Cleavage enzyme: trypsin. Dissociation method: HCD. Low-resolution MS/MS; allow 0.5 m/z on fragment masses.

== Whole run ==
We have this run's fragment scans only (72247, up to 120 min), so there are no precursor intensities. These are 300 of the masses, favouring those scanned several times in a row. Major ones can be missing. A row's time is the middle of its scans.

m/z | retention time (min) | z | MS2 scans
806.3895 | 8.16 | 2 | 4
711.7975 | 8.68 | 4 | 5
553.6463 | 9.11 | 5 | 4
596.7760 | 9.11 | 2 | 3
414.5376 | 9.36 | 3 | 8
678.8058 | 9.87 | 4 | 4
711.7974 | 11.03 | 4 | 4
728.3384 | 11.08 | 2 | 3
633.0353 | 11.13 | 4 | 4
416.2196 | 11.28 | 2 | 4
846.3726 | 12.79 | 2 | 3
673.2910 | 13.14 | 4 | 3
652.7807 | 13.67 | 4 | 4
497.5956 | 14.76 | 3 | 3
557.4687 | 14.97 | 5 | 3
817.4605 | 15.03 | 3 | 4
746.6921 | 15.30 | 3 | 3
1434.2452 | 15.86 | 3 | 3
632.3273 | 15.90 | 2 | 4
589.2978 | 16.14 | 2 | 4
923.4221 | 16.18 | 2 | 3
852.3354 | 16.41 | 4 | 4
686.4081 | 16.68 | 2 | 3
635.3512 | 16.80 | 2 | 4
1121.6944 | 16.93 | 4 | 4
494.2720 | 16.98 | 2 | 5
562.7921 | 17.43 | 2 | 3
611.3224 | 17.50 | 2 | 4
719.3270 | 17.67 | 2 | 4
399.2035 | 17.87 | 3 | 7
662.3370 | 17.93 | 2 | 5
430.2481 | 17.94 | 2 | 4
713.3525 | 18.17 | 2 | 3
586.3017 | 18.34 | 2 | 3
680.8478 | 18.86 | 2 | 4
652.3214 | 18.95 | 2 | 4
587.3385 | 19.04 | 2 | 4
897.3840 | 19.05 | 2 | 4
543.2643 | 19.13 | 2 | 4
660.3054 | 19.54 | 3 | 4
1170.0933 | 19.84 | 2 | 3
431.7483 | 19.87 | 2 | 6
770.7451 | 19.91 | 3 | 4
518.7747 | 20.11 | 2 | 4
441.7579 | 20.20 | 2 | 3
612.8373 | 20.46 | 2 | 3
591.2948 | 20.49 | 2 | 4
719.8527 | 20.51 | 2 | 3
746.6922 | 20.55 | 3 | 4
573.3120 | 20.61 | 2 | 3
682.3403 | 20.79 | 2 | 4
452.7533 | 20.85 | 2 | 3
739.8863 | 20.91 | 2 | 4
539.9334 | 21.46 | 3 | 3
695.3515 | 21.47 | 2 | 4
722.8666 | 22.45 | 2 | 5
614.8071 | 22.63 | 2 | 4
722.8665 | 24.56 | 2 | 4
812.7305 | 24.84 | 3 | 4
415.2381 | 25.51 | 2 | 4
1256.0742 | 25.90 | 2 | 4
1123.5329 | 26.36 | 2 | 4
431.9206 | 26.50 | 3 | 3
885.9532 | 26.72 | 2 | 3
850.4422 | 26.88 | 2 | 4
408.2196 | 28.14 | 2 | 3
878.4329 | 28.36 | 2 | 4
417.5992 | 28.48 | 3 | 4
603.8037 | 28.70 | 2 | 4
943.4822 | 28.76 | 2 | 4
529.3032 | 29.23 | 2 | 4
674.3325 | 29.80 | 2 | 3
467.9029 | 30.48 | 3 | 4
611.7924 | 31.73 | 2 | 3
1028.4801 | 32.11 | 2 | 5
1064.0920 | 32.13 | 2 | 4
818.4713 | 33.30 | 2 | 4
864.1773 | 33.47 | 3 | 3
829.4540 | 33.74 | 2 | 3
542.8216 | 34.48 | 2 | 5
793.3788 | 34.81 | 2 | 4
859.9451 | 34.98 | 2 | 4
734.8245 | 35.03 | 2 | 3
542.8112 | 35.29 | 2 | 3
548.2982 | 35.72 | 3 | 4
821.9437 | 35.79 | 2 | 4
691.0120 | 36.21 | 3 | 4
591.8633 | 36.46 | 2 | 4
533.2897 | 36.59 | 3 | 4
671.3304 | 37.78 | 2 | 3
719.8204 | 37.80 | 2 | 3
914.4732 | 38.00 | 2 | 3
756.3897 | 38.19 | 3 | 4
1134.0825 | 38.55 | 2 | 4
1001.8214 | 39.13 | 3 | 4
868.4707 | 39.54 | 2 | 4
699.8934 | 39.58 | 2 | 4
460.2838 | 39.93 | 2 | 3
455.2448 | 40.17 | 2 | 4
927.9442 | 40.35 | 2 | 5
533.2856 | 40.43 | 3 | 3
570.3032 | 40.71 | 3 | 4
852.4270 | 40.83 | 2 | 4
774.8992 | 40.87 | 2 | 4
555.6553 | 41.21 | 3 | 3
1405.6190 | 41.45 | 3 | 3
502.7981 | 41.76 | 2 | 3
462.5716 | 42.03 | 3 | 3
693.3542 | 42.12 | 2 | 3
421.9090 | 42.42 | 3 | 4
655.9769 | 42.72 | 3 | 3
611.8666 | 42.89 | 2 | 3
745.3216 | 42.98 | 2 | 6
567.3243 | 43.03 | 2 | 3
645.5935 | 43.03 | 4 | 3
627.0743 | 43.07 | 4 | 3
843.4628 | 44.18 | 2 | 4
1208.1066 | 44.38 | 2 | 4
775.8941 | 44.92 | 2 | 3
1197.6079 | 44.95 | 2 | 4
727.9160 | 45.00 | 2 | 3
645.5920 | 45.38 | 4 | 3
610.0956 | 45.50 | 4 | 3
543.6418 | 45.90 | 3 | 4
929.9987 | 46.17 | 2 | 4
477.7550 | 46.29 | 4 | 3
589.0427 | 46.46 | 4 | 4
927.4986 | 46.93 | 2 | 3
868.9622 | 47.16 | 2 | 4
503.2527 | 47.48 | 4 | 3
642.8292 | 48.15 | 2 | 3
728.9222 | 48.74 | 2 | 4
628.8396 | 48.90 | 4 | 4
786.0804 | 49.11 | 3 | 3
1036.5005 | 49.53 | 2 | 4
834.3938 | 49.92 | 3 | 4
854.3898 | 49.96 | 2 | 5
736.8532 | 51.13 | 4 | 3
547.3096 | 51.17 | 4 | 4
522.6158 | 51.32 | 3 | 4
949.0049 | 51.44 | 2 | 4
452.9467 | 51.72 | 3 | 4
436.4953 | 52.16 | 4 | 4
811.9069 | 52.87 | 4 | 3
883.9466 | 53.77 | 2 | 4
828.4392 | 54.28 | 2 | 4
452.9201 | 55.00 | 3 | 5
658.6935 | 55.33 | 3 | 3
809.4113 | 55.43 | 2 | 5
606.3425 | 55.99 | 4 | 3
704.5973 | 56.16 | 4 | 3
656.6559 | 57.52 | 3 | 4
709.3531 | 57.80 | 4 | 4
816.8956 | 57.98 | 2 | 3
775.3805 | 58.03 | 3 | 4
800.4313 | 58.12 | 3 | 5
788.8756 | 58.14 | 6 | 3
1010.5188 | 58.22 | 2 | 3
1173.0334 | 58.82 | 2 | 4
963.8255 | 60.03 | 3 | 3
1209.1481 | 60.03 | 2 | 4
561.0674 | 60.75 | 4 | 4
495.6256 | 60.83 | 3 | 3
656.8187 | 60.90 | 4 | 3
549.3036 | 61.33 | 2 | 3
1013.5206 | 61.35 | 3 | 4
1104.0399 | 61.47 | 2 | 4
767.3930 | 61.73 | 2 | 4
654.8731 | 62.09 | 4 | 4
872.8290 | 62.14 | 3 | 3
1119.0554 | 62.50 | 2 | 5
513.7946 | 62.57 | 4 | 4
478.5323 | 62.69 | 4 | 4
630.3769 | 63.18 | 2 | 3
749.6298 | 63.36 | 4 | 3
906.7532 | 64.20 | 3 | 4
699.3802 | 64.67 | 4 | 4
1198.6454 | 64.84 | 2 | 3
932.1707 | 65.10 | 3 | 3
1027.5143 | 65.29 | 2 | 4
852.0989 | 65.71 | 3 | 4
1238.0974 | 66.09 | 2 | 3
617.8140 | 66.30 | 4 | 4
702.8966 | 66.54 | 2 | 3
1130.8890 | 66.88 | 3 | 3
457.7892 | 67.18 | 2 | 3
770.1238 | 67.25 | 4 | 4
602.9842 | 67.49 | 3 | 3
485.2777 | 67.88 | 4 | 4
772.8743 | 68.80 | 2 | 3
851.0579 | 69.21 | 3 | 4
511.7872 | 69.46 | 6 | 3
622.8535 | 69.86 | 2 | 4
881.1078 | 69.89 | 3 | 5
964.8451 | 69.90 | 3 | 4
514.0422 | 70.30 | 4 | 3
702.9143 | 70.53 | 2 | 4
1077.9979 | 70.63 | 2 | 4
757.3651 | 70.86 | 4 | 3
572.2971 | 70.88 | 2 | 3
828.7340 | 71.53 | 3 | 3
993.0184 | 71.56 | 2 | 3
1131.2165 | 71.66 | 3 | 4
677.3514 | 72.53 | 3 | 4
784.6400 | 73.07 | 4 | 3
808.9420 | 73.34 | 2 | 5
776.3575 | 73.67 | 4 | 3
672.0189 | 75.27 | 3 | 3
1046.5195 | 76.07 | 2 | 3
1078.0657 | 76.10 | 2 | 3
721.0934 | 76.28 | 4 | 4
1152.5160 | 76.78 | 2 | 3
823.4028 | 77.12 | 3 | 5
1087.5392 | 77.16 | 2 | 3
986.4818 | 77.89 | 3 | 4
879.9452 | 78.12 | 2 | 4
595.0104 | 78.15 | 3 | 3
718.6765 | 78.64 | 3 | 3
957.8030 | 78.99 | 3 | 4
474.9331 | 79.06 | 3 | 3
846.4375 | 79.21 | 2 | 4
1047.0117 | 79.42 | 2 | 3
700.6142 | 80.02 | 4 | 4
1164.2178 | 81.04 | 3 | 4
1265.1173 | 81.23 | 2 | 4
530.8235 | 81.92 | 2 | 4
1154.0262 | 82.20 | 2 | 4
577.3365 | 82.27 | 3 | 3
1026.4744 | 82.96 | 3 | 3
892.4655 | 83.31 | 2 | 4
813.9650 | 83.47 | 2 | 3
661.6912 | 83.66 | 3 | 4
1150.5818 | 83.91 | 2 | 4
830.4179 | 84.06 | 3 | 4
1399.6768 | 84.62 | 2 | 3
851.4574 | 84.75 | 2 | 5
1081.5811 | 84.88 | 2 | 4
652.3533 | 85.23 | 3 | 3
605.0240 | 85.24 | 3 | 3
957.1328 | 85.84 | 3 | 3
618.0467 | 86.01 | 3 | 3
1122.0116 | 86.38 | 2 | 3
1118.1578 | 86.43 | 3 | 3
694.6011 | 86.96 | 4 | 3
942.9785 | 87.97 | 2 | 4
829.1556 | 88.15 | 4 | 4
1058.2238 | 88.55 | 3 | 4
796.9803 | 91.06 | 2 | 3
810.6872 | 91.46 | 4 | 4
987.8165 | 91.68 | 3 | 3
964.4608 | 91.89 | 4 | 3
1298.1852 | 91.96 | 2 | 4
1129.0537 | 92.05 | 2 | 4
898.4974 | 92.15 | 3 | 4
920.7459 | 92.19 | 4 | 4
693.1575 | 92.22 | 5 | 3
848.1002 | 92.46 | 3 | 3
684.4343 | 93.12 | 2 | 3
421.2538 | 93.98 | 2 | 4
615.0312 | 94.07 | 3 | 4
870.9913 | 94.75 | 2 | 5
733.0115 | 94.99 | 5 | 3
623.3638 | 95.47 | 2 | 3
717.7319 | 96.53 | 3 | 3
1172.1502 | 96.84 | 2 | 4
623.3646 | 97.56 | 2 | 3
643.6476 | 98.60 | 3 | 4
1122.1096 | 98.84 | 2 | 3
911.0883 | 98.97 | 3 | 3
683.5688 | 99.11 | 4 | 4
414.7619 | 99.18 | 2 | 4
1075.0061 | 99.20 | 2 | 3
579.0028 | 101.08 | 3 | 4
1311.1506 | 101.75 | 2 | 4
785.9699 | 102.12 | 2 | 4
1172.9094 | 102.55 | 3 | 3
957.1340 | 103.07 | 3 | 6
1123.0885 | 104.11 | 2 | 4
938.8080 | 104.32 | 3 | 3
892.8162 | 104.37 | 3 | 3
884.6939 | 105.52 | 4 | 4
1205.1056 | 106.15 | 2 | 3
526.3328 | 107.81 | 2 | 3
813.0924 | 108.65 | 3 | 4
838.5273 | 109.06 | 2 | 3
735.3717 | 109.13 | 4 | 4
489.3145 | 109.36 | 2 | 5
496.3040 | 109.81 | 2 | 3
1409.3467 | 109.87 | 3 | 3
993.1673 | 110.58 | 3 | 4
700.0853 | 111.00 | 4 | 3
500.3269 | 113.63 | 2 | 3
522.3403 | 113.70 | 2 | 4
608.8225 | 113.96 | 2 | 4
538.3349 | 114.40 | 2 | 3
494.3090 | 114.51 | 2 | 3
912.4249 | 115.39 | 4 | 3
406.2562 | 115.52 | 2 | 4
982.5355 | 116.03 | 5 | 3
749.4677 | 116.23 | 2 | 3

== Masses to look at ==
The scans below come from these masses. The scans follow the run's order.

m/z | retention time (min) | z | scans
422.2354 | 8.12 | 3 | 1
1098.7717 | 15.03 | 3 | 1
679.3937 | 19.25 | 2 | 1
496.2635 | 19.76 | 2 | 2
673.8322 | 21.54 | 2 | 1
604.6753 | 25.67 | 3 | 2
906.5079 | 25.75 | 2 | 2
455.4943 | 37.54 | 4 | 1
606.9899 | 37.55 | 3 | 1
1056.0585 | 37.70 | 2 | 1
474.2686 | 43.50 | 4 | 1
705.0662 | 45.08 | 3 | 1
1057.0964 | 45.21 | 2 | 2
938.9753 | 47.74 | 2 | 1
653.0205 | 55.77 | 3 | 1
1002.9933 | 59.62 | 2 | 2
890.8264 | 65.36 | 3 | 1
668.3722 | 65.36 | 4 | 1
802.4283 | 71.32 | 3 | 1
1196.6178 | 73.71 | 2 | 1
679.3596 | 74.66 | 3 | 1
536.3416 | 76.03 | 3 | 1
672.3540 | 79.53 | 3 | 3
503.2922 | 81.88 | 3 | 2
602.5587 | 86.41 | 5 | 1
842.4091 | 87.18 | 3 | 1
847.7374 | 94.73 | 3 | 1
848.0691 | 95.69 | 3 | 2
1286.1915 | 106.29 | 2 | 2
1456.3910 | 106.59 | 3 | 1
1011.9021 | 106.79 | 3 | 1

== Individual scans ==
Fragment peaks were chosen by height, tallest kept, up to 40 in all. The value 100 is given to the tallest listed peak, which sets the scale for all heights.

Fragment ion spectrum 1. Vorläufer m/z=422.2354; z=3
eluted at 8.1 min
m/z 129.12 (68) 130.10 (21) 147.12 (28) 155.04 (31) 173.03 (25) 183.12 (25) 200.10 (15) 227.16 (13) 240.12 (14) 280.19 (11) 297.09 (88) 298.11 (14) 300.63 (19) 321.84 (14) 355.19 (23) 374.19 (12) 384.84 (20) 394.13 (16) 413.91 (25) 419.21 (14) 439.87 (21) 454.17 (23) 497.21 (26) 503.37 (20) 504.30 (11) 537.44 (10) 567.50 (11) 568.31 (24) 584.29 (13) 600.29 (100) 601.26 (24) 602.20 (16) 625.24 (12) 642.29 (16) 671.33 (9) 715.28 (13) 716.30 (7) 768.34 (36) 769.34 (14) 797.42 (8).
Fragment matches: y1-H2O = 129.12 | y1 = 147.12 | a2 = 173.03 | b2-H2O = 183.12 | b3-H2O = 280.19 | y5²⁺ = 300.63 | y3 = 374.19 | y7²⁺ = 384.84 | y8-H2O²⁺ = 439.87 | b5 = 497.21 | y4 = 503.37 | y11²⁺ = 568.31 | y5 = 600.29 | y5 isotope = 601.26 | y6 = 671.33 | y7 = 768.34 | y7 isotope = 769.34
Plausible peptides:
* EAPAQPAPEKVK: confident, 99%

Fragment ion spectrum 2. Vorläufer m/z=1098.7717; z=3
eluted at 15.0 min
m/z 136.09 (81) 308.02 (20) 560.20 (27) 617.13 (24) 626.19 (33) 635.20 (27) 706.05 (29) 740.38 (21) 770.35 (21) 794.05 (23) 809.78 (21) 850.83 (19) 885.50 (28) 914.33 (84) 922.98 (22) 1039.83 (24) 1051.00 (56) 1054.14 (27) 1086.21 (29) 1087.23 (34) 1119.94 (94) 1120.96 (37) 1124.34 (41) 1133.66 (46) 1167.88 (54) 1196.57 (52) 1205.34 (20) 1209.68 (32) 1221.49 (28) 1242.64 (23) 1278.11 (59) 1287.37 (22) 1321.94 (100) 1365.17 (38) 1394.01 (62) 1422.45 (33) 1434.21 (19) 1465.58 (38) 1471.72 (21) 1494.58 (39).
Fragment matches: no ion series assigned
Plausible peptides: unidentified

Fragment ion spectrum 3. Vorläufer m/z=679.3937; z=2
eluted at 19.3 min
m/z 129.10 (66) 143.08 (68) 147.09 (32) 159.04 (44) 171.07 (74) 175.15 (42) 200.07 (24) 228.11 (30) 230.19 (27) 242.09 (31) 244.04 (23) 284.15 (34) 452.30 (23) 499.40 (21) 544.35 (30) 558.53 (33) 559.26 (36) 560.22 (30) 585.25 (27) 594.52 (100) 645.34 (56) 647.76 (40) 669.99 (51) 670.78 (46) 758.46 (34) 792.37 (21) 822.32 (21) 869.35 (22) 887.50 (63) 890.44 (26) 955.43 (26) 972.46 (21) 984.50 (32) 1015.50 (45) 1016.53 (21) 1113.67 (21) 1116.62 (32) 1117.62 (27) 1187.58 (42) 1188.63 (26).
Fragment matches: y1-H2O = 129.10 | a2 = 143.08 | y1 = 147.09 | b2 = 171.07 | b3 = 242.09 | y8-H2O²⁺ = 499.40 | y4 = 544.35 | y9²⁺ = 559.26 | y10-H2O²⁺ = 585.25 | y10²⁺ = 594.52 | y5 = 645.34 | y6 = 758.46 | y7 = 887.50 | y8 = 1015.50 | y8 isotope = 1016.53 | y9 = 1116.62 | y9 isotope = 1117.62 | y10 = 1187.58 | y10 isotope = 1188.63
Plausible peptides:
* AVATQELTLQRK: confident, 99%

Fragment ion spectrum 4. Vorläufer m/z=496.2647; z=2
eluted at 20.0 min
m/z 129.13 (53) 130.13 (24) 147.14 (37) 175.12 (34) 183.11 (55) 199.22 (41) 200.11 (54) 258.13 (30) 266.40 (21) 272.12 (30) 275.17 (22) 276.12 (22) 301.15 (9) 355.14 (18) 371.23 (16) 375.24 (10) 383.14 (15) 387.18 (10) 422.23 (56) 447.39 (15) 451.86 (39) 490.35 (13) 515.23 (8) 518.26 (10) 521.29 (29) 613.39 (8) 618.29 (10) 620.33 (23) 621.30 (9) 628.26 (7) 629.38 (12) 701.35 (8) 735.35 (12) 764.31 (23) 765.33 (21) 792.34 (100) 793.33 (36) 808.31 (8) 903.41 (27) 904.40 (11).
Fragment matches: y1-H2O = 129.13 | y1 = 147.14 | b2-NH3 = 183.11 | b2 = 200.11 | y2-NH3 = 258.13 | y2 = 275.17 | b4-NH3 = 355.14 | y3 = 422.23 | y4 = 521.29 | y5 = 620.33 | y5 isotope = 621.30 | y6 = 735.35 | y7 = 792.34 | y7 isotope = 793.33 | y8-NH3 = 903.41 | y8-NH3 isotope = 904.40
Plausible peptides:
* AQGDVVFQK: confident, 99%

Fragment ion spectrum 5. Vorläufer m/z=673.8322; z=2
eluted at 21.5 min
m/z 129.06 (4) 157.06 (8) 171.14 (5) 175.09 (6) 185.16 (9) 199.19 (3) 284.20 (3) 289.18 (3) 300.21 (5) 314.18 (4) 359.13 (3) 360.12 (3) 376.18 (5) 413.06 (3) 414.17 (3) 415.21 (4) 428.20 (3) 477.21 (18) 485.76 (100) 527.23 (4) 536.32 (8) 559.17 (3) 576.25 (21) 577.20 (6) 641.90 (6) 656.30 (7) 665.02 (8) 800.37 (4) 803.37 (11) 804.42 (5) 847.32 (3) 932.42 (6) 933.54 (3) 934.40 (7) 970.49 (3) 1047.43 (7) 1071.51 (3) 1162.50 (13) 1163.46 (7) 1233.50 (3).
Fragment matches: a2 or y1-H2O = 157.06 | y1 = 175.09 | b2 = 185.16 | y3 = 289.18 | b3 = 300.21 | y4-NH3 = 359.13 | y4 = 376.18 | b4 = 415.21 | y5 = 477.21 | y6-NH3 = 559.17 | y6 = 576.25 | y6 isotope = 577.20 | precursor-H2O²⁺ = 665.02 | y8 = 803.37 | y8 isotope = 804.42 | y9 = 932.42 | y9 isotope = 933.54 | y10 = 1047.43 | y11 = 1162.50 | y11 isotope = 1163.46 | y12 = 1233.50
Plausible peptides:
* LADDEQVVTSGGR: confident, 99%

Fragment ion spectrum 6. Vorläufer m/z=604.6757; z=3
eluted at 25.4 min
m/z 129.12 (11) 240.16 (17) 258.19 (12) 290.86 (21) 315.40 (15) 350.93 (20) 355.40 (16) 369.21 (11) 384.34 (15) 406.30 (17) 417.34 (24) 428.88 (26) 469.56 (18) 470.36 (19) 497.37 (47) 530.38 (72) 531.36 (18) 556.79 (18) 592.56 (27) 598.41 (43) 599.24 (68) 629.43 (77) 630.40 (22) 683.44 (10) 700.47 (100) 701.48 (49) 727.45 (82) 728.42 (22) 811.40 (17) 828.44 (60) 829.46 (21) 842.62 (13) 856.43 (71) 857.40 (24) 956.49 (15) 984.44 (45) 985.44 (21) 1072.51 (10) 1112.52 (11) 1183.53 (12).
Fragment matches: a1 or y1-H2O = 129.12 | y5²⁺ = 315.40 | y6²⁺ = 350.93 | b3 = 384.34 | y3 = 417.34 | b7²⁺ = 428.88 | b4 = 497.37 | y4 = 530.38 | y4 isotope = 531.36 | b9²⁺ = 556.79 | b10²⁺ = 592.56 | b5 = 598.41 | y5 = 629.43 | y5 isotope = 630.40 | y6-NH3 = 683.44 | y6 = 700.47 | y6 isotope = 701.48 | b6 = 727.45 | b6 isotope = 728.42 | y14²⁺ or y7 = 828.44 | b7 = 856.43 | b7 isotope = 857.40 | y8 = 956.49 | b8 = 984.44 | b8 isotope = 985.44 | b9 = 1112.52 | b10 = 1183.53
Plausible peptides:
* RLNITEEQQAVLNRK: confident, 99%

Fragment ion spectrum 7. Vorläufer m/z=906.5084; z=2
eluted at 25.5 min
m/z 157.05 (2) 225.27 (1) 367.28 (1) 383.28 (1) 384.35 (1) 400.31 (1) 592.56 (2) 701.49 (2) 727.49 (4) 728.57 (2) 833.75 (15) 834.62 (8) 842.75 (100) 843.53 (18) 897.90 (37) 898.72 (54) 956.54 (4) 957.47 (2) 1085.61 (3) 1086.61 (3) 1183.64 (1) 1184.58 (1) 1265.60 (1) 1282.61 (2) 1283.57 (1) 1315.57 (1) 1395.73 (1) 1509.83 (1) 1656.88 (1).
Fragment matches: b3-NH3 = 367.28 | b6 = 727.49 | b6 isotope = 728.57 | b14²⁺ = 833.75 | precursor-H2O²⁺ = 897.90 | y9 = 1085.61 | b10 = 1183.64 | b11-NH3 = 1265.60 | b11 = 1282.61 | b11 isotope = 1283.57 | b12 = 1395.73 | b13 = 1509.83
Plausible peptides:
* RLNITEEQQAVLNRK: confident, 99%

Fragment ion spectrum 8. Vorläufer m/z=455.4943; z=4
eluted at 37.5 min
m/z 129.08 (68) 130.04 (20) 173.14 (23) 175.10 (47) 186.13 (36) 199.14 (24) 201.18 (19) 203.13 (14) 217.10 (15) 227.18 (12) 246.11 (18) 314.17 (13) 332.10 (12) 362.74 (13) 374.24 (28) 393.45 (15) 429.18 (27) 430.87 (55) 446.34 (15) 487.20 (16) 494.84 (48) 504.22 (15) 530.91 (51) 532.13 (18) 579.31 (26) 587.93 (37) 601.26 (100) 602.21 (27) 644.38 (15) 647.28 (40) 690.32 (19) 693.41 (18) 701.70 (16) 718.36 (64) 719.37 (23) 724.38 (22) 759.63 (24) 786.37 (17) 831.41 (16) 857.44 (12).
Fragment matches: y1 = 175.10 | b3²⁺ = 186.13 | y2 = 246.11 | y8²⁺ = 429.18 | y4-NH3 = 487.20 | y9²⁺ = 494.84 | y4 = 504.22 | y5 = 601.26 | y5 isotope = 602.21 | b5 = 647.28 | a6 = 690.32 | b6 = 718.36 | b6 isotope = 719.37 | y7 = 786.37 | b7 = 831.41 | y8 = 857.44
Plausible peptides:
* TRIFEAIMAGKPEEAR: confident, 99%

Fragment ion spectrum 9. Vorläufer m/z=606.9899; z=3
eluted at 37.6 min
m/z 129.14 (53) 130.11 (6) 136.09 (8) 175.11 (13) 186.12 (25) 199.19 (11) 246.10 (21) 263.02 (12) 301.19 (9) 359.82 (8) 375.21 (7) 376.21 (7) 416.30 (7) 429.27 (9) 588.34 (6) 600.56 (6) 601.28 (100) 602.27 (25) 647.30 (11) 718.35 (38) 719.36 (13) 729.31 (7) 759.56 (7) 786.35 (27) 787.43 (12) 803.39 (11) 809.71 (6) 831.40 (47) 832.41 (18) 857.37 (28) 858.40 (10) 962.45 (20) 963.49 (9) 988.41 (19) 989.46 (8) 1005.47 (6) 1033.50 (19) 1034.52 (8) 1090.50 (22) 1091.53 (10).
The same neutral mass as scan 8, in a different charge state and at about the same time. Recurring here: scan 8's b6, b7, y1, y2, y5, y7, y8 and y8²⁺.
Fragment matches: y1 = 175.11 | b3²⁺ = 186.12 | y2 = 246.10 | y5²⁺ = 301.19 | b6²⁺ = 359.82 | y3 = 375.21 | b7²⁺ = 416.30 | y8²⁺ = 429.27 | y5 = 601.28 | y5 isotope = 602.27 | b5 = 647.30 | b6 = 718.35 | b6 isotope = 719.36 | y6 = 729.31 | y7 = 786.35 | a7 = 803.39 | b7 = 831.40 | b7 isotope = 832.41 | y8 = 857.37 | y8 isotope = 858.40 | b8 = 962.45 | b8 isotope = 963.49 | y9 = 988.41 | y9 isotope = 989.46 | a9 = 1005.47 | b9 = 1033.50 | b9 isotope = 1034.52 | b10 = 1090.50 | b10 isotope = 1091.53
Plausible peptides:
* TRIFEAIMAGKPEEAR: confident, 99%

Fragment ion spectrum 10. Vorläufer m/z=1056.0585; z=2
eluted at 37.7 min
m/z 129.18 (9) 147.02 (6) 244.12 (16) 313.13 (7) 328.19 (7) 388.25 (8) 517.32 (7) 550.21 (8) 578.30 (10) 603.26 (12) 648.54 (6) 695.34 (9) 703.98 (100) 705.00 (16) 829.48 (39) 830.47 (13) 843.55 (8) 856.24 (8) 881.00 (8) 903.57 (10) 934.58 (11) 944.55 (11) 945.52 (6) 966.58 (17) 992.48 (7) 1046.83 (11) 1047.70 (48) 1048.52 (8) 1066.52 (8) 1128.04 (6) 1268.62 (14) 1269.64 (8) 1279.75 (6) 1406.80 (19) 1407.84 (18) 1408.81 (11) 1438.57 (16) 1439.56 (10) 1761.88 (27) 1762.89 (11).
Fragment matches: a1 or y1-H2O = 129.18 | y1 = 147.02 | y2 = 244.12 | y3-H2O = 313.13 | y4 = 388.25 | y5 = 517.32 | y8 = 843.55 | b8 = 903.57 | b17²⁺ = 934.58 | precursor-H2O²⁺ = 1046.83 | b9 = 1066.52 | b11 = 1268.62 | b11 isotope = 1269.64 | y12 = 1279.75
Plausible peptides:
* RNTLAYLAYSDKVVEGSPK: probable, 90%

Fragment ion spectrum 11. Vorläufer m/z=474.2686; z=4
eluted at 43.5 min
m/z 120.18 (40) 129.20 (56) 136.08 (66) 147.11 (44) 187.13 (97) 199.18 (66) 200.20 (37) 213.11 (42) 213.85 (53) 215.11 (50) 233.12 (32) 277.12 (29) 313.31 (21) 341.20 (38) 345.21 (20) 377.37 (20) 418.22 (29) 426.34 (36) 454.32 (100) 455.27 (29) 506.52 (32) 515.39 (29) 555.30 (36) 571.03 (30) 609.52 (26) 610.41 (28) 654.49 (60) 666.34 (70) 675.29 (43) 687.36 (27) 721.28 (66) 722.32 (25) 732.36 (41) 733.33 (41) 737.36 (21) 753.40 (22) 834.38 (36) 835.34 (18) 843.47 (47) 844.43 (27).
Fragment matches: immonium F = 120.18 | y1 = 147.11 | a3 or y3-H2O = 313.31 | b3 = 341.20 | y7²⁺ = 377.37 | y4 = 418.22 | b4 = 454.32 | b4 isotope = 455.27 | y9²⁺ = 515.39 | y5 = 555.30 | y6 = 654.49 | b6 = 666.34 | y13²⁺ = 721.28 | b7 = 737.36 | y7 = 753.40
Plausible peptides:
* [Acetyl]-VKALPDAQFEVVHSLAK: probable, 85%

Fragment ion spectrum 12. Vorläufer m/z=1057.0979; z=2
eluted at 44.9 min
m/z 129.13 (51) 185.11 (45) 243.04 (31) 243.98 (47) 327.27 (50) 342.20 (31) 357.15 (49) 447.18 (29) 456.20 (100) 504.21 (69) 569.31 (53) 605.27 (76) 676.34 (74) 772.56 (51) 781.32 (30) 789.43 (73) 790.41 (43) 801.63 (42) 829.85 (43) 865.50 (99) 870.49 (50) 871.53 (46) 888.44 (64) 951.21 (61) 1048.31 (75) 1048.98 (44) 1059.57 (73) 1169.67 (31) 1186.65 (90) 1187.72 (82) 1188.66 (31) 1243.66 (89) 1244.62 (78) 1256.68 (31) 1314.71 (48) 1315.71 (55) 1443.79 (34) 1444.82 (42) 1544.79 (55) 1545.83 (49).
Fragment matches: y1-H2O = 129.13 | a2 = 185.11 | b3 = 327.27 | y5 = 447.18 | b4 = 456.20 | y6 = 504.21 | b5 = 569.31 | y7 = 605.27 | y8 = 676.34 | b7-H2O = 781.32 | y9 = 789.43 | y9 isotope = 790.41 | y10 = 888.44 | y19²⁺ = 951.21 | precursor-H2O²⁺ = 1048.31 | y13 = 1186.65 | y13 isotope = 1187.72 | y14 = 1314.71 | y15 = 1443.79 | y16 = 1544.79 | y16 isotope = 1545.83
Plausible peptides:
* VINELTEKQGIVLATGGGSVK: confident, 99%

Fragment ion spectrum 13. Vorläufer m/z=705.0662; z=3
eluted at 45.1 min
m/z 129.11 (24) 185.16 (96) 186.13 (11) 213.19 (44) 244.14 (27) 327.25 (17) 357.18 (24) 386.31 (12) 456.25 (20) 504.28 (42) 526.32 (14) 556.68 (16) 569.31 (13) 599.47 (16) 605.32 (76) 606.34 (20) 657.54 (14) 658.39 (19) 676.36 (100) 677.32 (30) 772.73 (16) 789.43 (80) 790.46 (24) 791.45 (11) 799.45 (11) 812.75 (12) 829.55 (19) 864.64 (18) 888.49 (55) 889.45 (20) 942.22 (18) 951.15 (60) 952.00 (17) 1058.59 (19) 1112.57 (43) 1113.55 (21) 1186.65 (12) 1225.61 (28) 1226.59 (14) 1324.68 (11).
Same neutral mass as scan 12, at another charge and at about the same time. The peaks in common include that scan's b5, y6, y7, y8, y9, y10, y13 and y19²⁺.
Fragment matches: y1-H2O = 129.11 | a2 = 185.16 | b2 = 213.19 | b3 = 327.25 | b4 = 456.25 | y6 = 504.28 | b10²⁺ = 556.68 | b5 = 569.31 | y7 = 605.32 | y7 isotope = 606.34 | y8-H2O or y14²⁺ = 658.39 | y8 = 676.36 | y8 isotope = 677.32 | y9 = 789.43 | y9 isotope = 790.46 | b7 = 799.45 | y17²⁺ = 829.55 | y10 = 888.49 | y10 isotope = 889.45 | y19-H2O²⁺ = 942.22 | y19²⁺ = 951.15 | y12 = 1058.59 | b10 = 1112.57 | b10 isotope = 1113.55 | y13 = 1186.65 | b11 = 1225.61 | b11 isotope = 1226.59 | b12 = 1324.68
Plausible peptides:
* VINELTEKQGIVLATGGGSVK: confident, 99%

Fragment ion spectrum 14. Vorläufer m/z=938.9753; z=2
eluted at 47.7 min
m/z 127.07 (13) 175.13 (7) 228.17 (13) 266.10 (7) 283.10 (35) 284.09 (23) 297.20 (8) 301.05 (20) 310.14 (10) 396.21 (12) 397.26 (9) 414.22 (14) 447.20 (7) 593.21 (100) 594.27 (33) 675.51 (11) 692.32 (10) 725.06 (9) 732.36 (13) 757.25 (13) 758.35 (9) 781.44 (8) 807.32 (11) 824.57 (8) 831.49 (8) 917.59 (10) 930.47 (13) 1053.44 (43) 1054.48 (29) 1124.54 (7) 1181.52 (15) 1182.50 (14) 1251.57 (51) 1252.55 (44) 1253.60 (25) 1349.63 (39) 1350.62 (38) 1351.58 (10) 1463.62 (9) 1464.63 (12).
Fragment matches: b2-H2O = 283.10 | b2 = 301.05 | y2 = 310.14 | b3-H2O = 396.21 | b3 = 414.22 | y5 = 593.21 | y5 isotope = 594.27 | y13²⁺ = 675.51 | y6 = 692.32 | y14²⁺ = 732.36 | b8-NH3 = 807.32 | y9 = 1053.44 | y9 isotope = 1054.48 | y10 = 1124.54 | y11 = 1181.52 | y12 = 1252.55 | y12 isotope = 1253.60 | y13 = 1349.63 | y13 isotope = 1350.62 | y14 = 1463.62
Plausible peptides:
* EK[Carbamyl]INPAGAPTYVPGEYK: probable, 90%

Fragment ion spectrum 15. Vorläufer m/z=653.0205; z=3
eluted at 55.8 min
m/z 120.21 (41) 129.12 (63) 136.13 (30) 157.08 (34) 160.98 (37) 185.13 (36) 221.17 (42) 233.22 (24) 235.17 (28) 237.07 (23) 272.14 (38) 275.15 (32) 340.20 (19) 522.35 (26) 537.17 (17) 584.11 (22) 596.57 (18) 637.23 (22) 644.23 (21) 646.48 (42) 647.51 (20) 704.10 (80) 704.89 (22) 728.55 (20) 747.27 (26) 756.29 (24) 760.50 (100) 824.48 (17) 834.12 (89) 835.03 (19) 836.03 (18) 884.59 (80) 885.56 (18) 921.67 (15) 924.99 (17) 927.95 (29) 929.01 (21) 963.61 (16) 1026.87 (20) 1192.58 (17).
Fragment matches: immonium F = 120.21 | y1-H2O = 129.12 | immonium Y = 136.13 | a2 = 160.98 | b3-H2O = 272.14 | y3 = 275.15 | a5 = 522.35 | a6 or y11-H2O²⁺ = 637.23 | y11²⁺ = 646.48 | y12²⁺ = 704.10 | y13²⁺ = 760.50 | y14²⁺ = 834.12 | y15²⁺ = 884.59 | y16²⁺ = 927.95 | y10 = 1192.58
Plausible peptides:
* TSTFLDVYIERDLKAGK at M+1: confident, 99%

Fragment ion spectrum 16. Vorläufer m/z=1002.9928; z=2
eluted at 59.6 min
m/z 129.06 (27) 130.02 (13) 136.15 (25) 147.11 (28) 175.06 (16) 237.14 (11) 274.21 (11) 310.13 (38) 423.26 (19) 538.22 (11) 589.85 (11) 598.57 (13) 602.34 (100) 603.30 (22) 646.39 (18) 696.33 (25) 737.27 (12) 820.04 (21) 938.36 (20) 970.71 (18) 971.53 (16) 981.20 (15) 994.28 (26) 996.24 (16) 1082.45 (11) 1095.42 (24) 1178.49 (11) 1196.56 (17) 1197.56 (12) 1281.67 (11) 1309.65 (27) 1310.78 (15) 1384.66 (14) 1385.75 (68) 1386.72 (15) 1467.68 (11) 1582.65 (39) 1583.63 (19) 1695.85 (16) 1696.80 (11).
Fragment matches: y1-H2O = 129.06 | immonium Y = 136.15 | y1 = 147.11 | y2 = 310.13 | y3 = 423.26 | b4-NH3 or y4 = 538.22 | y6 = 696.33 | precursor-H2O²⁺ = 994.28 | a11 = 1281.67 | b11 = 1309.65 | b11 isotope = 1310.78 | b13 = 1467.68 | b14 = 1582.65 | b14 isotope = 1583.63 | b15 = 1695.85 | b15 isotope = 1696.80
Plausible peptides:
* [Gln->pyro-Glu]-QWQERGNNLTVSADLYK: probable, 90%

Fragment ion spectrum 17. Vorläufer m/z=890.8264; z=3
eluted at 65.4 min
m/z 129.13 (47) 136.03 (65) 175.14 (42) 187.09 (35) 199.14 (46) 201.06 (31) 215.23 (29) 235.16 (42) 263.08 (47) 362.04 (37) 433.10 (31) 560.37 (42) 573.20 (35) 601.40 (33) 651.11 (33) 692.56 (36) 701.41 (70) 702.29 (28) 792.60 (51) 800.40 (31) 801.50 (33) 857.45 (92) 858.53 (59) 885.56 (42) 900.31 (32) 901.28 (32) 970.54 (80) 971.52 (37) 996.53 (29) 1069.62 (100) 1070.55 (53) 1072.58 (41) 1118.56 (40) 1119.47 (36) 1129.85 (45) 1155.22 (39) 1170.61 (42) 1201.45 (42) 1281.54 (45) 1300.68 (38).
Fragment matches: a1 = 129.13 | y1 = 175.14 | y5 = 573.20 | b11²⁺ = 601.40 | b12²⁺ = 651.11 | y6 = 701.41 | y6 isotope = 702.29 | y7 or y15²⁺ = 800.40 | b15²⁺ = 801.50 | y8 = 857.45 | y8 isotope = 858.53 | y9 = 970.54 | y9 isotope = 971.52 | y10 = 1069.62 | y10 isotope = 1070.55 | b10 = 1072.58 | y11 = 1170.61 | b11 = 1201.45 | b12 = 1300.68
Plausible peptides:
* RVGETLMIGDEVTVTVLGVKGNQVR: confident, 99%

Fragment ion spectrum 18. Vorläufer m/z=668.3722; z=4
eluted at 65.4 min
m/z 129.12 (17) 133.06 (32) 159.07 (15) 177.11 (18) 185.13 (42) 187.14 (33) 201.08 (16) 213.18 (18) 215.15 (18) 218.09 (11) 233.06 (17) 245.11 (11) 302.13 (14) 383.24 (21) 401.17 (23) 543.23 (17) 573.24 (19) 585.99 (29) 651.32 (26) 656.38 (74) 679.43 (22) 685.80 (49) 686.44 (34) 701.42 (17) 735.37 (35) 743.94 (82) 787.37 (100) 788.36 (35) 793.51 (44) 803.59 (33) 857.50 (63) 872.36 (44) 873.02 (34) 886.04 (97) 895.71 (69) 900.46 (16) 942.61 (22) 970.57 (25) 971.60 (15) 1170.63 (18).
Same neutral mass as scan 17, at another charge and at about the same time. Shared peaks include that scan's b12²⁺, y5, y6, y8, y9 and y11.
Fragment matches: a1 = 129.12 | b5 = 543.23 | y5 = 573.24 | y11²⁺ = 585.99 | b12²⁺ = 651.32 | b6 = 656.38 | y13²⁺ = 685.80 | y6 = 701.42 | y14²⁺ = 735.37 | y21³⁺ = 743.94 | b7 = 787.37 | b7 isotope = 788.36 | y8 = 857.50 | y17²⁺ = 886.04 | b8 = 900.46 | y18²⁺ = 942.61 | y9 = 970.57 | y9 isotope = 971.60 | y11 = 1170.63
Plausible peptides:
* RVGETLMIGDEVTVTVLGVKGNQVR: confident, 99%

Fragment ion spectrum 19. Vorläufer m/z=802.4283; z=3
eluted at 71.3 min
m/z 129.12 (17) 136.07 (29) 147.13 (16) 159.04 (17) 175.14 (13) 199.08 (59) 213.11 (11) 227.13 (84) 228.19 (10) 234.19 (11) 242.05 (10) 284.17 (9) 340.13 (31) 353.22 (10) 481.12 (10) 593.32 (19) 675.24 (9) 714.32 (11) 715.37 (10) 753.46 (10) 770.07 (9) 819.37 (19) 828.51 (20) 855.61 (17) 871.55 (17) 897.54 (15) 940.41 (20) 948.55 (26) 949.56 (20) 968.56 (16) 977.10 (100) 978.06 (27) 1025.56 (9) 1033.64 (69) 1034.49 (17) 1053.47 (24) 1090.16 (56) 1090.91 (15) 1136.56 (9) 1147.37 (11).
Fragment matches: y1-H2O = 129.12 | immonium Y = 136.07 | y1 = 147.13 | a2 = 199.08 | b2 = 227.13 | y2 = 234.19 | b3 = 340.13 | y6-NH3 = 593.32 | y15²⁺ = 770.07 | y17²⁺ = 855.61 | y10 = 940.41 | y19²⁺ = 948.55 | y20²⁺ = 977.10 | y21²⁺ = 1033.64 | y22²⁺ = 1090.16 | y12 = 1136.56
Plausible peptides:
* ILIIGSVNGDRMPVAGMAAYAASK: probable, 90%

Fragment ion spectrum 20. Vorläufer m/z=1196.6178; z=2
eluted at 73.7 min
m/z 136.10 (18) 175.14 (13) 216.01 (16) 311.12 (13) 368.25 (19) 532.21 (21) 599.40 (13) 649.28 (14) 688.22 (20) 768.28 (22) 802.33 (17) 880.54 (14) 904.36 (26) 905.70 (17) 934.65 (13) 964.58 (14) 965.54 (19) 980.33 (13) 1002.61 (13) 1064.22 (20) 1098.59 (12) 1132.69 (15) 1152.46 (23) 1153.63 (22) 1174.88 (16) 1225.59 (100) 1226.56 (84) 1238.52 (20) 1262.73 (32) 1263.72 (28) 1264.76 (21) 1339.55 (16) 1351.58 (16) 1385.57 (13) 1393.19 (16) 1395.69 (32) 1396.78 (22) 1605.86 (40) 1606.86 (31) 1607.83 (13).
Fragment matches: immonium Y = 136.10 | b3 = 216.01 | b4-H2O = 311.12 | b5-H2O = 368.25 | y5 = 532.21 | y7 = 688.22 | b10-H2O = 768.28 | y8 = 802.33 | y9 = 965.54 | y24²⁺ = 1152.46 | y11 = 1225.59 | y11 isotope = 1226.56 | y13 = 1395.69 | y13 isotope = 1396.78 | y15 = 1605.86 | y15 isotope = 1606.86
Plausible peptides:
* SAGLGSAGANPLGLPYYNGVGTVQK at M+1: probable, 85%

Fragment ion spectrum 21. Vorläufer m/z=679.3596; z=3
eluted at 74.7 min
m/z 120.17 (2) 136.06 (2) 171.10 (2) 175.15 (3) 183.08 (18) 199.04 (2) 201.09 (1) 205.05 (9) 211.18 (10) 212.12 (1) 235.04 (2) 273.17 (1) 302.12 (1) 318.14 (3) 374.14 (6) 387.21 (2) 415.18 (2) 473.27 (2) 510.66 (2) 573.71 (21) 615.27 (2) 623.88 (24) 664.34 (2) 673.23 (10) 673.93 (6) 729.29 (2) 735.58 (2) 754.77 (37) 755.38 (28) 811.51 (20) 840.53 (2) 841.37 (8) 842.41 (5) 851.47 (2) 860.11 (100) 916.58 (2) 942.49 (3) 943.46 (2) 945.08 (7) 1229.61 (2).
Fragment matches: immonium Y = 136.06 | y1 = 175.15 | b2 = 205.05 | b3 = 318.14 | b4 = 415.18 | y15³⁺ = 573.71 | y11²⁺ = 623.88 | y12²⁺ or b6-H2O = 673.23 | y13²⁺ = 754.77 | y14²⁺ = 811.51 | y15²⁺ = 860.11 | y16²⁺ = 916.58 | y17²⁺ = 945.08 | y11-NH3 = 1229.61
Plausible peptides:
* FGLPIYVPEREASMLASR: confident, 99%

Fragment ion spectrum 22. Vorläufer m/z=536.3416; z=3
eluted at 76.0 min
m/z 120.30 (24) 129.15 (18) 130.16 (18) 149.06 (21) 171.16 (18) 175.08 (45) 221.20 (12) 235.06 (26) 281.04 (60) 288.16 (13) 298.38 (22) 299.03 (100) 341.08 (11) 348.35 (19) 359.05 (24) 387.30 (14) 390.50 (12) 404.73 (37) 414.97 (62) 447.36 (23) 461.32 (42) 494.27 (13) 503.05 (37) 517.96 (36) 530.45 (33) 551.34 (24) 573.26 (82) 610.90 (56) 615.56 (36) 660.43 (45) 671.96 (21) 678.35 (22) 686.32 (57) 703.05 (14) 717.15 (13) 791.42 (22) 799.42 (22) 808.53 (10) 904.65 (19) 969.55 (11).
Fragment matches: b2²⁺ = 171.16 | y1 = 175.08 | y2 = 288.16 | b2 = 341.08 | b6²⁺ = 348.35 | y3 = 387.30 | b7²⁺ = 404.73 | b8²⁺ = 461.32 | b9²⁺ = 517.96 | precursor-H2O³⁺ = 530.45 | y5 = 573.26 | b11²⁺ = 610.90 | b12²⁺ = 660.43 | b6-NH3 = 678.35 | y6 = 686.32 | y13-H2O²⁺ = 703.05 | b13²⁺ = 717.15 | y7 = 799.42 | b7 = 808.53 | y9 = 969.55
Plausible peptides:
* [Formyl]-RRVVVGLLLGEVIR: likely, 75%

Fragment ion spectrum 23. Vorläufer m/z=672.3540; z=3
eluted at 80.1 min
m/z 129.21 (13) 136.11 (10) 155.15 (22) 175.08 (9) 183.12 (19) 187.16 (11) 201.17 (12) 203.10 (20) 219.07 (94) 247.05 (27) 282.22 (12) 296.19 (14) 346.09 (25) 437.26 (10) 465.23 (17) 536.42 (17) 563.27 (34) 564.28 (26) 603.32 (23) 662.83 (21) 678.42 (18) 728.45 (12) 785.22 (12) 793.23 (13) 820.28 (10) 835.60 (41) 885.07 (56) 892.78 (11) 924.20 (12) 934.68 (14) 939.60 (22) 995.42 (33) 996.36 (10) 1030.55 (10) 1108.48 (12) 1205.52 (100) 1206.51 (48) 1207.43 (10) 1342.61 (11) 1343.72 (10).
Fragment matches: a2 or y2-H2O = 219.07 | b2 = 247.05 | y5²⁺ = 282.22 | b3 = 346.09 | y5 = 563.27 | y12-H2O²⁺ = 662.83 | y6 = 678.42 | y13²⁺ = 728.45 | y14²⁺ = 785.22 | y7 = 793.23 | y15²⁺ = 835.60 | y16²⁺ = 885.07 | y17²⁺ = 934.68 | y9 = 995.42 | y9 isotope = 996.36 | y10 = 1108.48 | y11 = 1205.52 | y11 isotope = 1206.51 | y12 = 1342.61 | y12 isotope = 1343.72
Plausible peptides:
* M[Oxidation]VVTLIHPIAMDDGLRFA: confident, 99%

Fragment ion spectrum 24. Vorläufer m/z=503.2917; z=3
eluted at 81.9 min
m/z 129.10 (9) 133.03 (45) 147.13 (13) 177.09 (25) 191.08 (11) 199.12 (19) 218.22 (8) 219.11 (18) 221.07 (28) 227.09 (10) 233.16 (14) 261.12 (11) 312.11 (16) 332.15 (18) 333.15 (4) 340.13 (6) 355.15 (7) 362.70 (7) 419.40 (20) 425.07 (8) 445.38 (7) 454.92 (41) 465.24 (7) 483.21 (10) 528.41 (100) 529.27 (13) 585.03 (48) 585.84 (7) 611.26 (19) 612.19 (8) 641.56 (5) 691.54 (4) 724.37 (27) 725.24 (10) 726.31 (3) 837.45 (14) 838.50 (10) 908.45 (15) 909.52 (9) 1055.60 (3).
Fragment matches: y1-H2O = 129.10 | y1 = 147.13 | y2 = 218.22 | b2 = 227.09 | a3 = 312.11 | b3 = 340.13 | y3 = 355.15 | y6²⁺ = 362.70 | y7²⁺ = 419.40 | y8²⁺ = 454.92 | y4-H2O = 465.24 | y4 = 483.21 | y9²⁺ = 528.41 | y10²⁺ = 585.03 | y5 = 611.26 | y5 isotope = 612.19 | y11²⁺ = 641.56 | y6 = 724.37 | y6 isotope = 725.24 | y7 = 837.45 | y7 isotope = 838.50 | y8 = 908.45 | y8 isotope = 909.52 | y9 = 1055.60
Plausible peptides:
* [Gln->pyro-Glu]-QDIIFAILKQHAK: confident, 99%

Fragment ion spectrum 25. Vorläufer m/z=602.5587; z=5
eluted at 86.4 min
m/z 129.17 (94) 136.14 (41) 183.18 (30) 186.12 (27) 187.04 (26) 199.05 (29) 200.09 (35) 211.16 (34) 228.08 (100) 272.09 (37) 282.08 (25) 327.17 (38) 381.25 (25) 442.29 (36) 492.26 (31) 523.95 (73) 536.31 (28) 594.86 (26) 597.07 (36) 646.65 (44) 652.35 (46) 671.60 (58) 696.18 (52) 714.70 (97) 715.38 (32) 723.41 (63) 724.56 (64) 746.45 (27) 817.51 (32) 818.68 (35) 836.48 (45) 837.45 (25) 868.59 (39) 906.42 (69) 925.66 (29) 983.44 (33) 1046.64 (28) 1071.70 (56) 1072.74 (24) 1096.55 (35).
Fragment matches: a2 = 200.09 | b2 = 228.08 | b3 = 327.17 | y9²⁺ = 523.95 | b15³⁺ = 536.31 | y5 = 652.35 | y19³⁺ = 714.70 | y6 = 723.41 | y20-H2O³⁺ = 746.45 | y7 = 836.48 | y7 isotope = 837.45 | b17²⁺ = 925.66 | y9 = 1046.64 | y19²⁺ = 1071.70
Plausible peptides:
* LNVVSLKIPALAERTEDIPLLANHLLR: probable, 90%

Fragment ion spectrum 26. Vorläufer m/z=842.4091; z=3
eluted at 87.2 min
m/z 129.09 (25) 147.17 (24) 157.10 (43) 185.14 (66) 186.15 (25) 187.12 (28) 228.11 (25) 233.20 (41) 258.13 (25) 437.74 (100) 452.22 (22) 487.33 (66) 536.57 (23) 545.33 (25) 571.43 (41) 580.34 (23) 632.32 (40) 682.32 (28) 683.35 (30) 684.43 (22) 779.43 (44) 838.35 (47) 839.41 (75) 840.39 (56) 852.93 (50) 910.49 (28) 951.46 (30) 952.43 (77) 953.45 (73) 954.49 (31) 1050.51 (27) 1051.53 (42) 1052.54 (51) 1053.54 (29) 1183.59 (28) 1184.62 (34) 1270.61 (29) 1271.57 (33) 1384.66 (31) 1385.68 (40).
Fragment matches: y1-H2O = 129.09 | y1 = 147.17 | b2-NH3 = 228.11 | y2-H2O = 258.13 | b7²⁺ = 437.74 | b8²⁺ = 487.33 | b9²⁺ = 536.57 | y5 = 545.33 | b10²⁺ = 580.34 | y6 = 632.32 | y7 = 779.43 | y8 = 910.49
Plausible peptides:
* [Acetyl]-AMTYHLDVVSAEQQMFSGLVEK: probable, 90%

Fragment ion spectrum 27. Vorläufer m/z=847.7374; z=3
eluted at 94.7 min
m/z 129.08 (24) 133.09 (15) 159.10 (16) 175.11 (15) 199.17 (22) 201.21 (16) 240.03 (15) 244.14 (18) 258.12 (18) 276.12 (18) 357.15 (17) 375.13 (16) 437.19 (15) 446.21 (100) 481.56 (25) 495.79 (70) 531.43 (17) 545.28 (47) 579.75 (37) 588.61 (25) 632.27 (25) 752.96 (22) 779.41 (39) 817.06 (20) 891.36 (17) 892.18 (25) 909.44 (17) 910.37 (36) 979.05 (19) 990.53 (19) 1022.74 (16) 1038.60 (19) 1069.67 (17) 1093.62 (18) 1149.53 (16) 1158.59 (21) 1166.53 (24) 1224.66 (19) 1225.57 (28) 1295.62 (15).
Against scan 26, the neutral mass is about 15.98 Da heavier. Shared peaks include that scan's y5, y6, y7 and y8.
Fragment matches: y1-H2O = 129.08 | y2-H2O = 258.12 | y2 = 276.12 | y3-H2O = 357.15 | y3 = 375.13 | y5 = 545.28 | y6 = 632.27 | y7 = 779.41 | y8 = 910.37 | y9 = 1038.60 | y10-NH3 = 1149.53 | y10 = 1166.53 | y11 = 1295.62
Plausible peptides:
* [Acetyl]-AM[Oxidation]TYHLDVVSAEQQMFSGLVEK: probable, 90%

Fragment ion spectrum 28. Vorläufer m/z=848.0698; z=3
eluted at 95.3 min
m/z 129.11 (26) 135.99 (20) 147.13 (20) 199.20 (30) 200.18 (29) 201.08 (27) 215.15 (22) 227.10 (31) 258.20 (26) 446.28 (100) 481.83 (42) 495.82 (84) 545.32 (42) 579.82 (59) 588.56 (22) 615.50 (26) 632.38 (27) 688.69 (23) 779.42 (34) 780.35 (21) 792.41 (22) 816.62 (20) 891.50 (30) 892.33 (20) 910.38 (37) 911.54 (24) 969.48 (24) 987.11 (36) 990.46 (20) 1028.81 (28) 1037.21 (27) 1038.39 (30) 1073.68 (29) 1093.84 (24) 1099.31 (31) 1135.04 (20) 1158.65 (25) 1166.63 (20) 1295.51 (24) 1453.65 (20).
Fragment matches: y1-H2O = 129.11 | immonium Y = 135.99 | y1 = 147.13 | y2-H2O = 258.20 | b7²⁺ = 446.28 | b8²⁺ = 495.82 | y5 = 545.32 | y6 = 632.38 | b12²⁺ = 688.69 | y7 = 779.42 | y7 isotope = 780.35 | b7 = 891.50 | b7 isotope = 892.33 | y8 = 910.38 | y8 isotope = 911.54 | b8 = 990.46 | y9 = 1038.39 | b10-H2O = 1158.65 | y10 = 1166.63 | y11 = 1295.51 | y13 = 1453.65
Plausible peptides:
* [Carbamyl]-AM[Oxidation]TYHLDVVSAEQQMFSGLVEK: unlikely, 25%

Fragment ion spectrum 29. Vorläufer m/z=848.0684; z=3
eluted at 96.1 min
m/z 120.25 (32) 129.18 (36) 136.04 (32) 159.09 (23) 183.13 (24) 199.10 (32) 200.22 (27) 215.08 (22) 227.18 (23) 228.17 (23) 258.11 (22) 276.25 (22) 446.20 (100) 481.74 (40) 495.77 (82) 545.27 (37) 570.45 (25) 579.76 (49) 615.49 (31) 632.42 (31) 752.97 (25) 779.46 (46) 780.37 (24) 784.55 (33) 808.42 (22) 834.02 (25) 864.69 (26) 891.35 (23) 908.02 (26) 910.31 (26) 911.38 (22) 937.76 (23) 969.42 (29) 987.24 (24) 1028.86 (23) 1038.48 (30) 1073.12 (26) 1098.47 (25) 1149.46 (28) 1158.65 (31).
Fragment matches: no ion series assigned
Plausible peptides: unassigned

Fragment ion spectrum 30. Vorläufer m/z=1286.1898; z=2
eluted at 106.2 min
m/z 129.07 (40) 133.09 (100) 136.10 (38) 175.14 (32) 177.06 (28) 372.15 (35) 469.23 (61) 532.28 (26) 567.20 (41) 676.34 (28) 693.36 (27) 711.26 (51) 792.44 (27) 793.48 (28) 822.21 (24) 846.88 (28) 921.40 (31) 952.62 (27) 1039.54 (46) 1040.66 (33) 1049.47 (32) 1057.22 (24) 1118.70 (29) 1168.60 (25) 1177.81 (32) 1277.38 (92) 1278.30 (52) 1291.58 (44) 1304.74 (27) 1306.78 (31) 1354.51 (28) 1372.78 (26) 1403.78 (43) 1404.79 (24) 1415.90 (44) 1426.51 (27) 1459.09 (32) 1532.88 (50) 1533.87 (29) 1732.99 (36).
Fragment matches: y1-H2O = 129.07 | immonium Y = 136.10 | y5 = 567.20 | b6-NH3 = 676.34 | b6 = 693.36 | y7 = 711.26 | b7 = 792.44 | y8-NH3 = 822.21 | b8 = 921.40 | y9 = 952.62 | y10 = 1039.54 | y10 isotope = 1040.66 | b9 = 1049.47 | y11 = 1168.60 | b10 = 1177.81 | precursor-H2O²⁺ = 1277.38 | b12 = 1403.78 | b12 isotope = 1404.79 | b13 = 1532.88 | b13 isotope = 1533.87 | b15 = 1732.99
Plausible peptides:
* [Gln->pyro-Glu]-QALRQLVEQQILESIQGSGTYVK: confident, 99%

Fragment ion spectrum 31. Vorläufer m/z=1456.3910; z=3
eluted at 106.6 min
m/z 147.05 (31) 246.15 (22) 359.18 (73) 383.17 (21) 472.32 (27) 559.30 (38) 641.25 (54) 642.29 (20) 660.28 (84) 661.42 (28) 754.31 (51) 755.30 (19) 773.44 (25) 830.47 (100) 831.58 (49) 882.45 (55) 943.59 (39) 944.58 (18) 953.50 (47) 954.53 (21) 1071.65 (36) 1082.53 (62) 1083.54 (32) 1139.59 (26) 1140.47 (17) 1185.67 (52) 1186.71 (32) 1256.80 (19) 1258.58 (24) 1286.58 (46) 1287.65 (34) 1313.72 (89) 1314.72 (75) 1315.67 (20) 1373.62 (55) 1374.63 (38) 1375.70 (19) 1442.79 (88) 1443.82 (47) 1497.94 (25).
Fragment matches: y1 = 147.05 | y2 = 246.15 | y3 = 359.18 | y4 = 472.32 | y5 = 559.30 | b5 = 641.25 | b5 isotope = 642.29 | y6 = 660.28 | y6 isotope = 661.42 | b6 = 754.31 | b6 isotope = 755.30 | y7 = 773.44 | y8 = 830.47 | y8 isotope = 831.58 | b7 = 882.45 | y9 = 943.59 | y9 isotope = 944.58 | b8 = 953.50 | b8 isotope = 954.53 | y10 = 1071.65 | b9 = 1082.53 | b9 isotope = 1083.54 | b10 = 1139.59 | b10 isotope = 1140.47 | y11 = 1185.67 | y11 isotope = 1186.71 | y12 = 1256.80 | a11 = 1258.58 | b11 = 1286.58 | b11 isotope = 1287.65 | y13 = 1313.72 | y13 isotope = 1314.72 | b12 = 1373.62 | b12 isotope = 1374.63 | y14 = 1442.79 | y14 isotope = 1443.82
Plausible peptides:
* IYQHVLQAEGFSPSDTVFFDDNADNIEGANQLGITSILVK at M+1: likely, 80%

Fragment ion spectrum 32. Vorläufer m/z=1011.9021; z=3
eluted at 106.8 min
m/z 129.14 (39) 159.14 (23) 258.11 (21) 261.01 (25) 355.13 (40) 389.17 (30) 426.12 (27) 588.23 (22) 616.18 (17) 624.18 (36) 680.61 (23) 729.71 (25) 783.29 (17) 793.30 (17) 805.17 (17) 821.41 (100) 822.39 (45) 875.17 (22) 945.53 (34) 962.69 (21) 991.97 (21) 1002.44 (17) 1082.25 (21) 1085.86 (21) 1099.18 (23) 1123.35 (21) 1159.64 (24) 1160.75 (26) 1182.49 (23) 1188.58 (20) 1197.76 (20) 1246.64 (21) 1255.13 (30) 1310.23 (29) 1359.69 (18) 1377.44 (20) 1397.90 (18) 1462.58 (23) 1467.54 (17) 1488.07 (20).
Fragment matches: y1-H2O = 129.14 | y2-H2O = 258.11 | y3 = 389.17 | b12²⁺ = 588.23 | y5 = 616.18 | b13²⁺ = 624.18 | b14²⁺ = 680.61 | b15²⁺ = 729.71 | b8 = 821.41 | b8 isotope = 822.39 | y8 = 945.53 | y10 = 1159.64 | b13 = 1246.64 | b14 = 1359.69 | y13 = 1462.58
Plausible peptides:
* NRAVAPLVPAADALVLDSTTLSIEQVIEK: probable, 90%

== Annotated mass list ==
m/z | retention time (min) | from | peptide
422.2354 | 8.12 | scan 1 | EAPAQPAPEKVK
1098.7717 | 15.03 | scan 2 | not assigned
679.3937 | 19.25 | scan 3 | AVATQELTLQRK
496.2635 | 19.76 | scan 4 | AQGDVVFQK
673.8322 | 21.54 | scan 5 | LADDEQVVTSGGR
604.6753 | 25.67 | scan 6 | RLNITEEQQAVLNRK
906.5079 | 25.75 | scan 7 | RLNITEEQQAVLNRK
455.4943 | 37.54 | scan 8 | TRIFEAIMAGKPEEAR
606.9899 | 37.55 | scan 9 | TRIFEAIMAGKPEEAR
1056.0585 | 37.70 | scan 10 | RNTLAYLAYSDKVVEGSPK
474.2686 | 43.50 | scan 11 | [Acetyl]-VKALPDAQFEVVHSLAK
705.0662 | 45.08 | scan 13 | VINELTEKQGIVLATGGGSVK
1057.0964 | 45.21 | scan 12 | VINELTEKQGIVLATGGGSVK
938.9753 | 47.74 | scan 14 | EK[Carbamyl]INPAGAPTYVPGEYK
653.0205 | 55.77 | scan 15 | TSTFLDVYIERDLKAGK at M+1
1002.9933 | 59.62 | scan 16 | [Gln->pyro-Glu]-QWQERGNNLTVSADLYK
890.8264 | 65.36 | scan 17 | RVGETLMIGDEVTVTVLGVKGNQVR
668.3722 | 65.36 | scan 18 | RVGETLMIGDEVTVTVLGVKGNQVR
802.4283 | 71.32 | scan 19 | ILIIGSVNGDRMPVAGMAAYAASK
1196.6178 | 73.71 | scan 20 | SAGLGSAGANPLGLPYYNGVGTVQK at M+1
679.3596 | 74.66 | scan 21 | FGLPIYVPEREASMLASR
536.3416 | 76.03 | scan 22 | [Formyl]-RRVVVGLLLGEVIR (uncertain)
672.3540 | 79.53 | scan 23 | M[Oxidation]VVTLIHPIAMDDGLRFA
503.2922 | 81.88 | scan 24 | [Gln->pyro-Glu]-QDIIFAILKQHAK
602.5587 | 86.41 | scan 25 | LNVVSLKIPALAERTEDIPLLANHLLR
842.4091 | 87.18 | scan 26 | [Acetyl]-AMTYHLDVVSAEQQMFSGLVEK
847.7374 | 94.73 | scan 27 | [Acetyl]-AM[Oxidation]TYHLDVVSAEQQMFSGLVEK
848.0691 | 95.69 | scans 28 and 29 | [Carbamyl]-AM[Oxidation]TYHLDVVSAEQQMFSGLVEK (only a guess)
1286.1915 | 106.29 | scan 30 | [Gln->pyro-Glu]-QALRQLVEQQILESIQGSGTYVK
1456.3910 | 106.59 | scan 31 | IYQHVLQAEGFSPSDTVFFDDNADNIEGANQLGITSILVK at M+1 (uncertain)
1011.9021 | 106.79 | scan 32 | NRAVAPLVPAADALVLDSTTLSIEQVIEK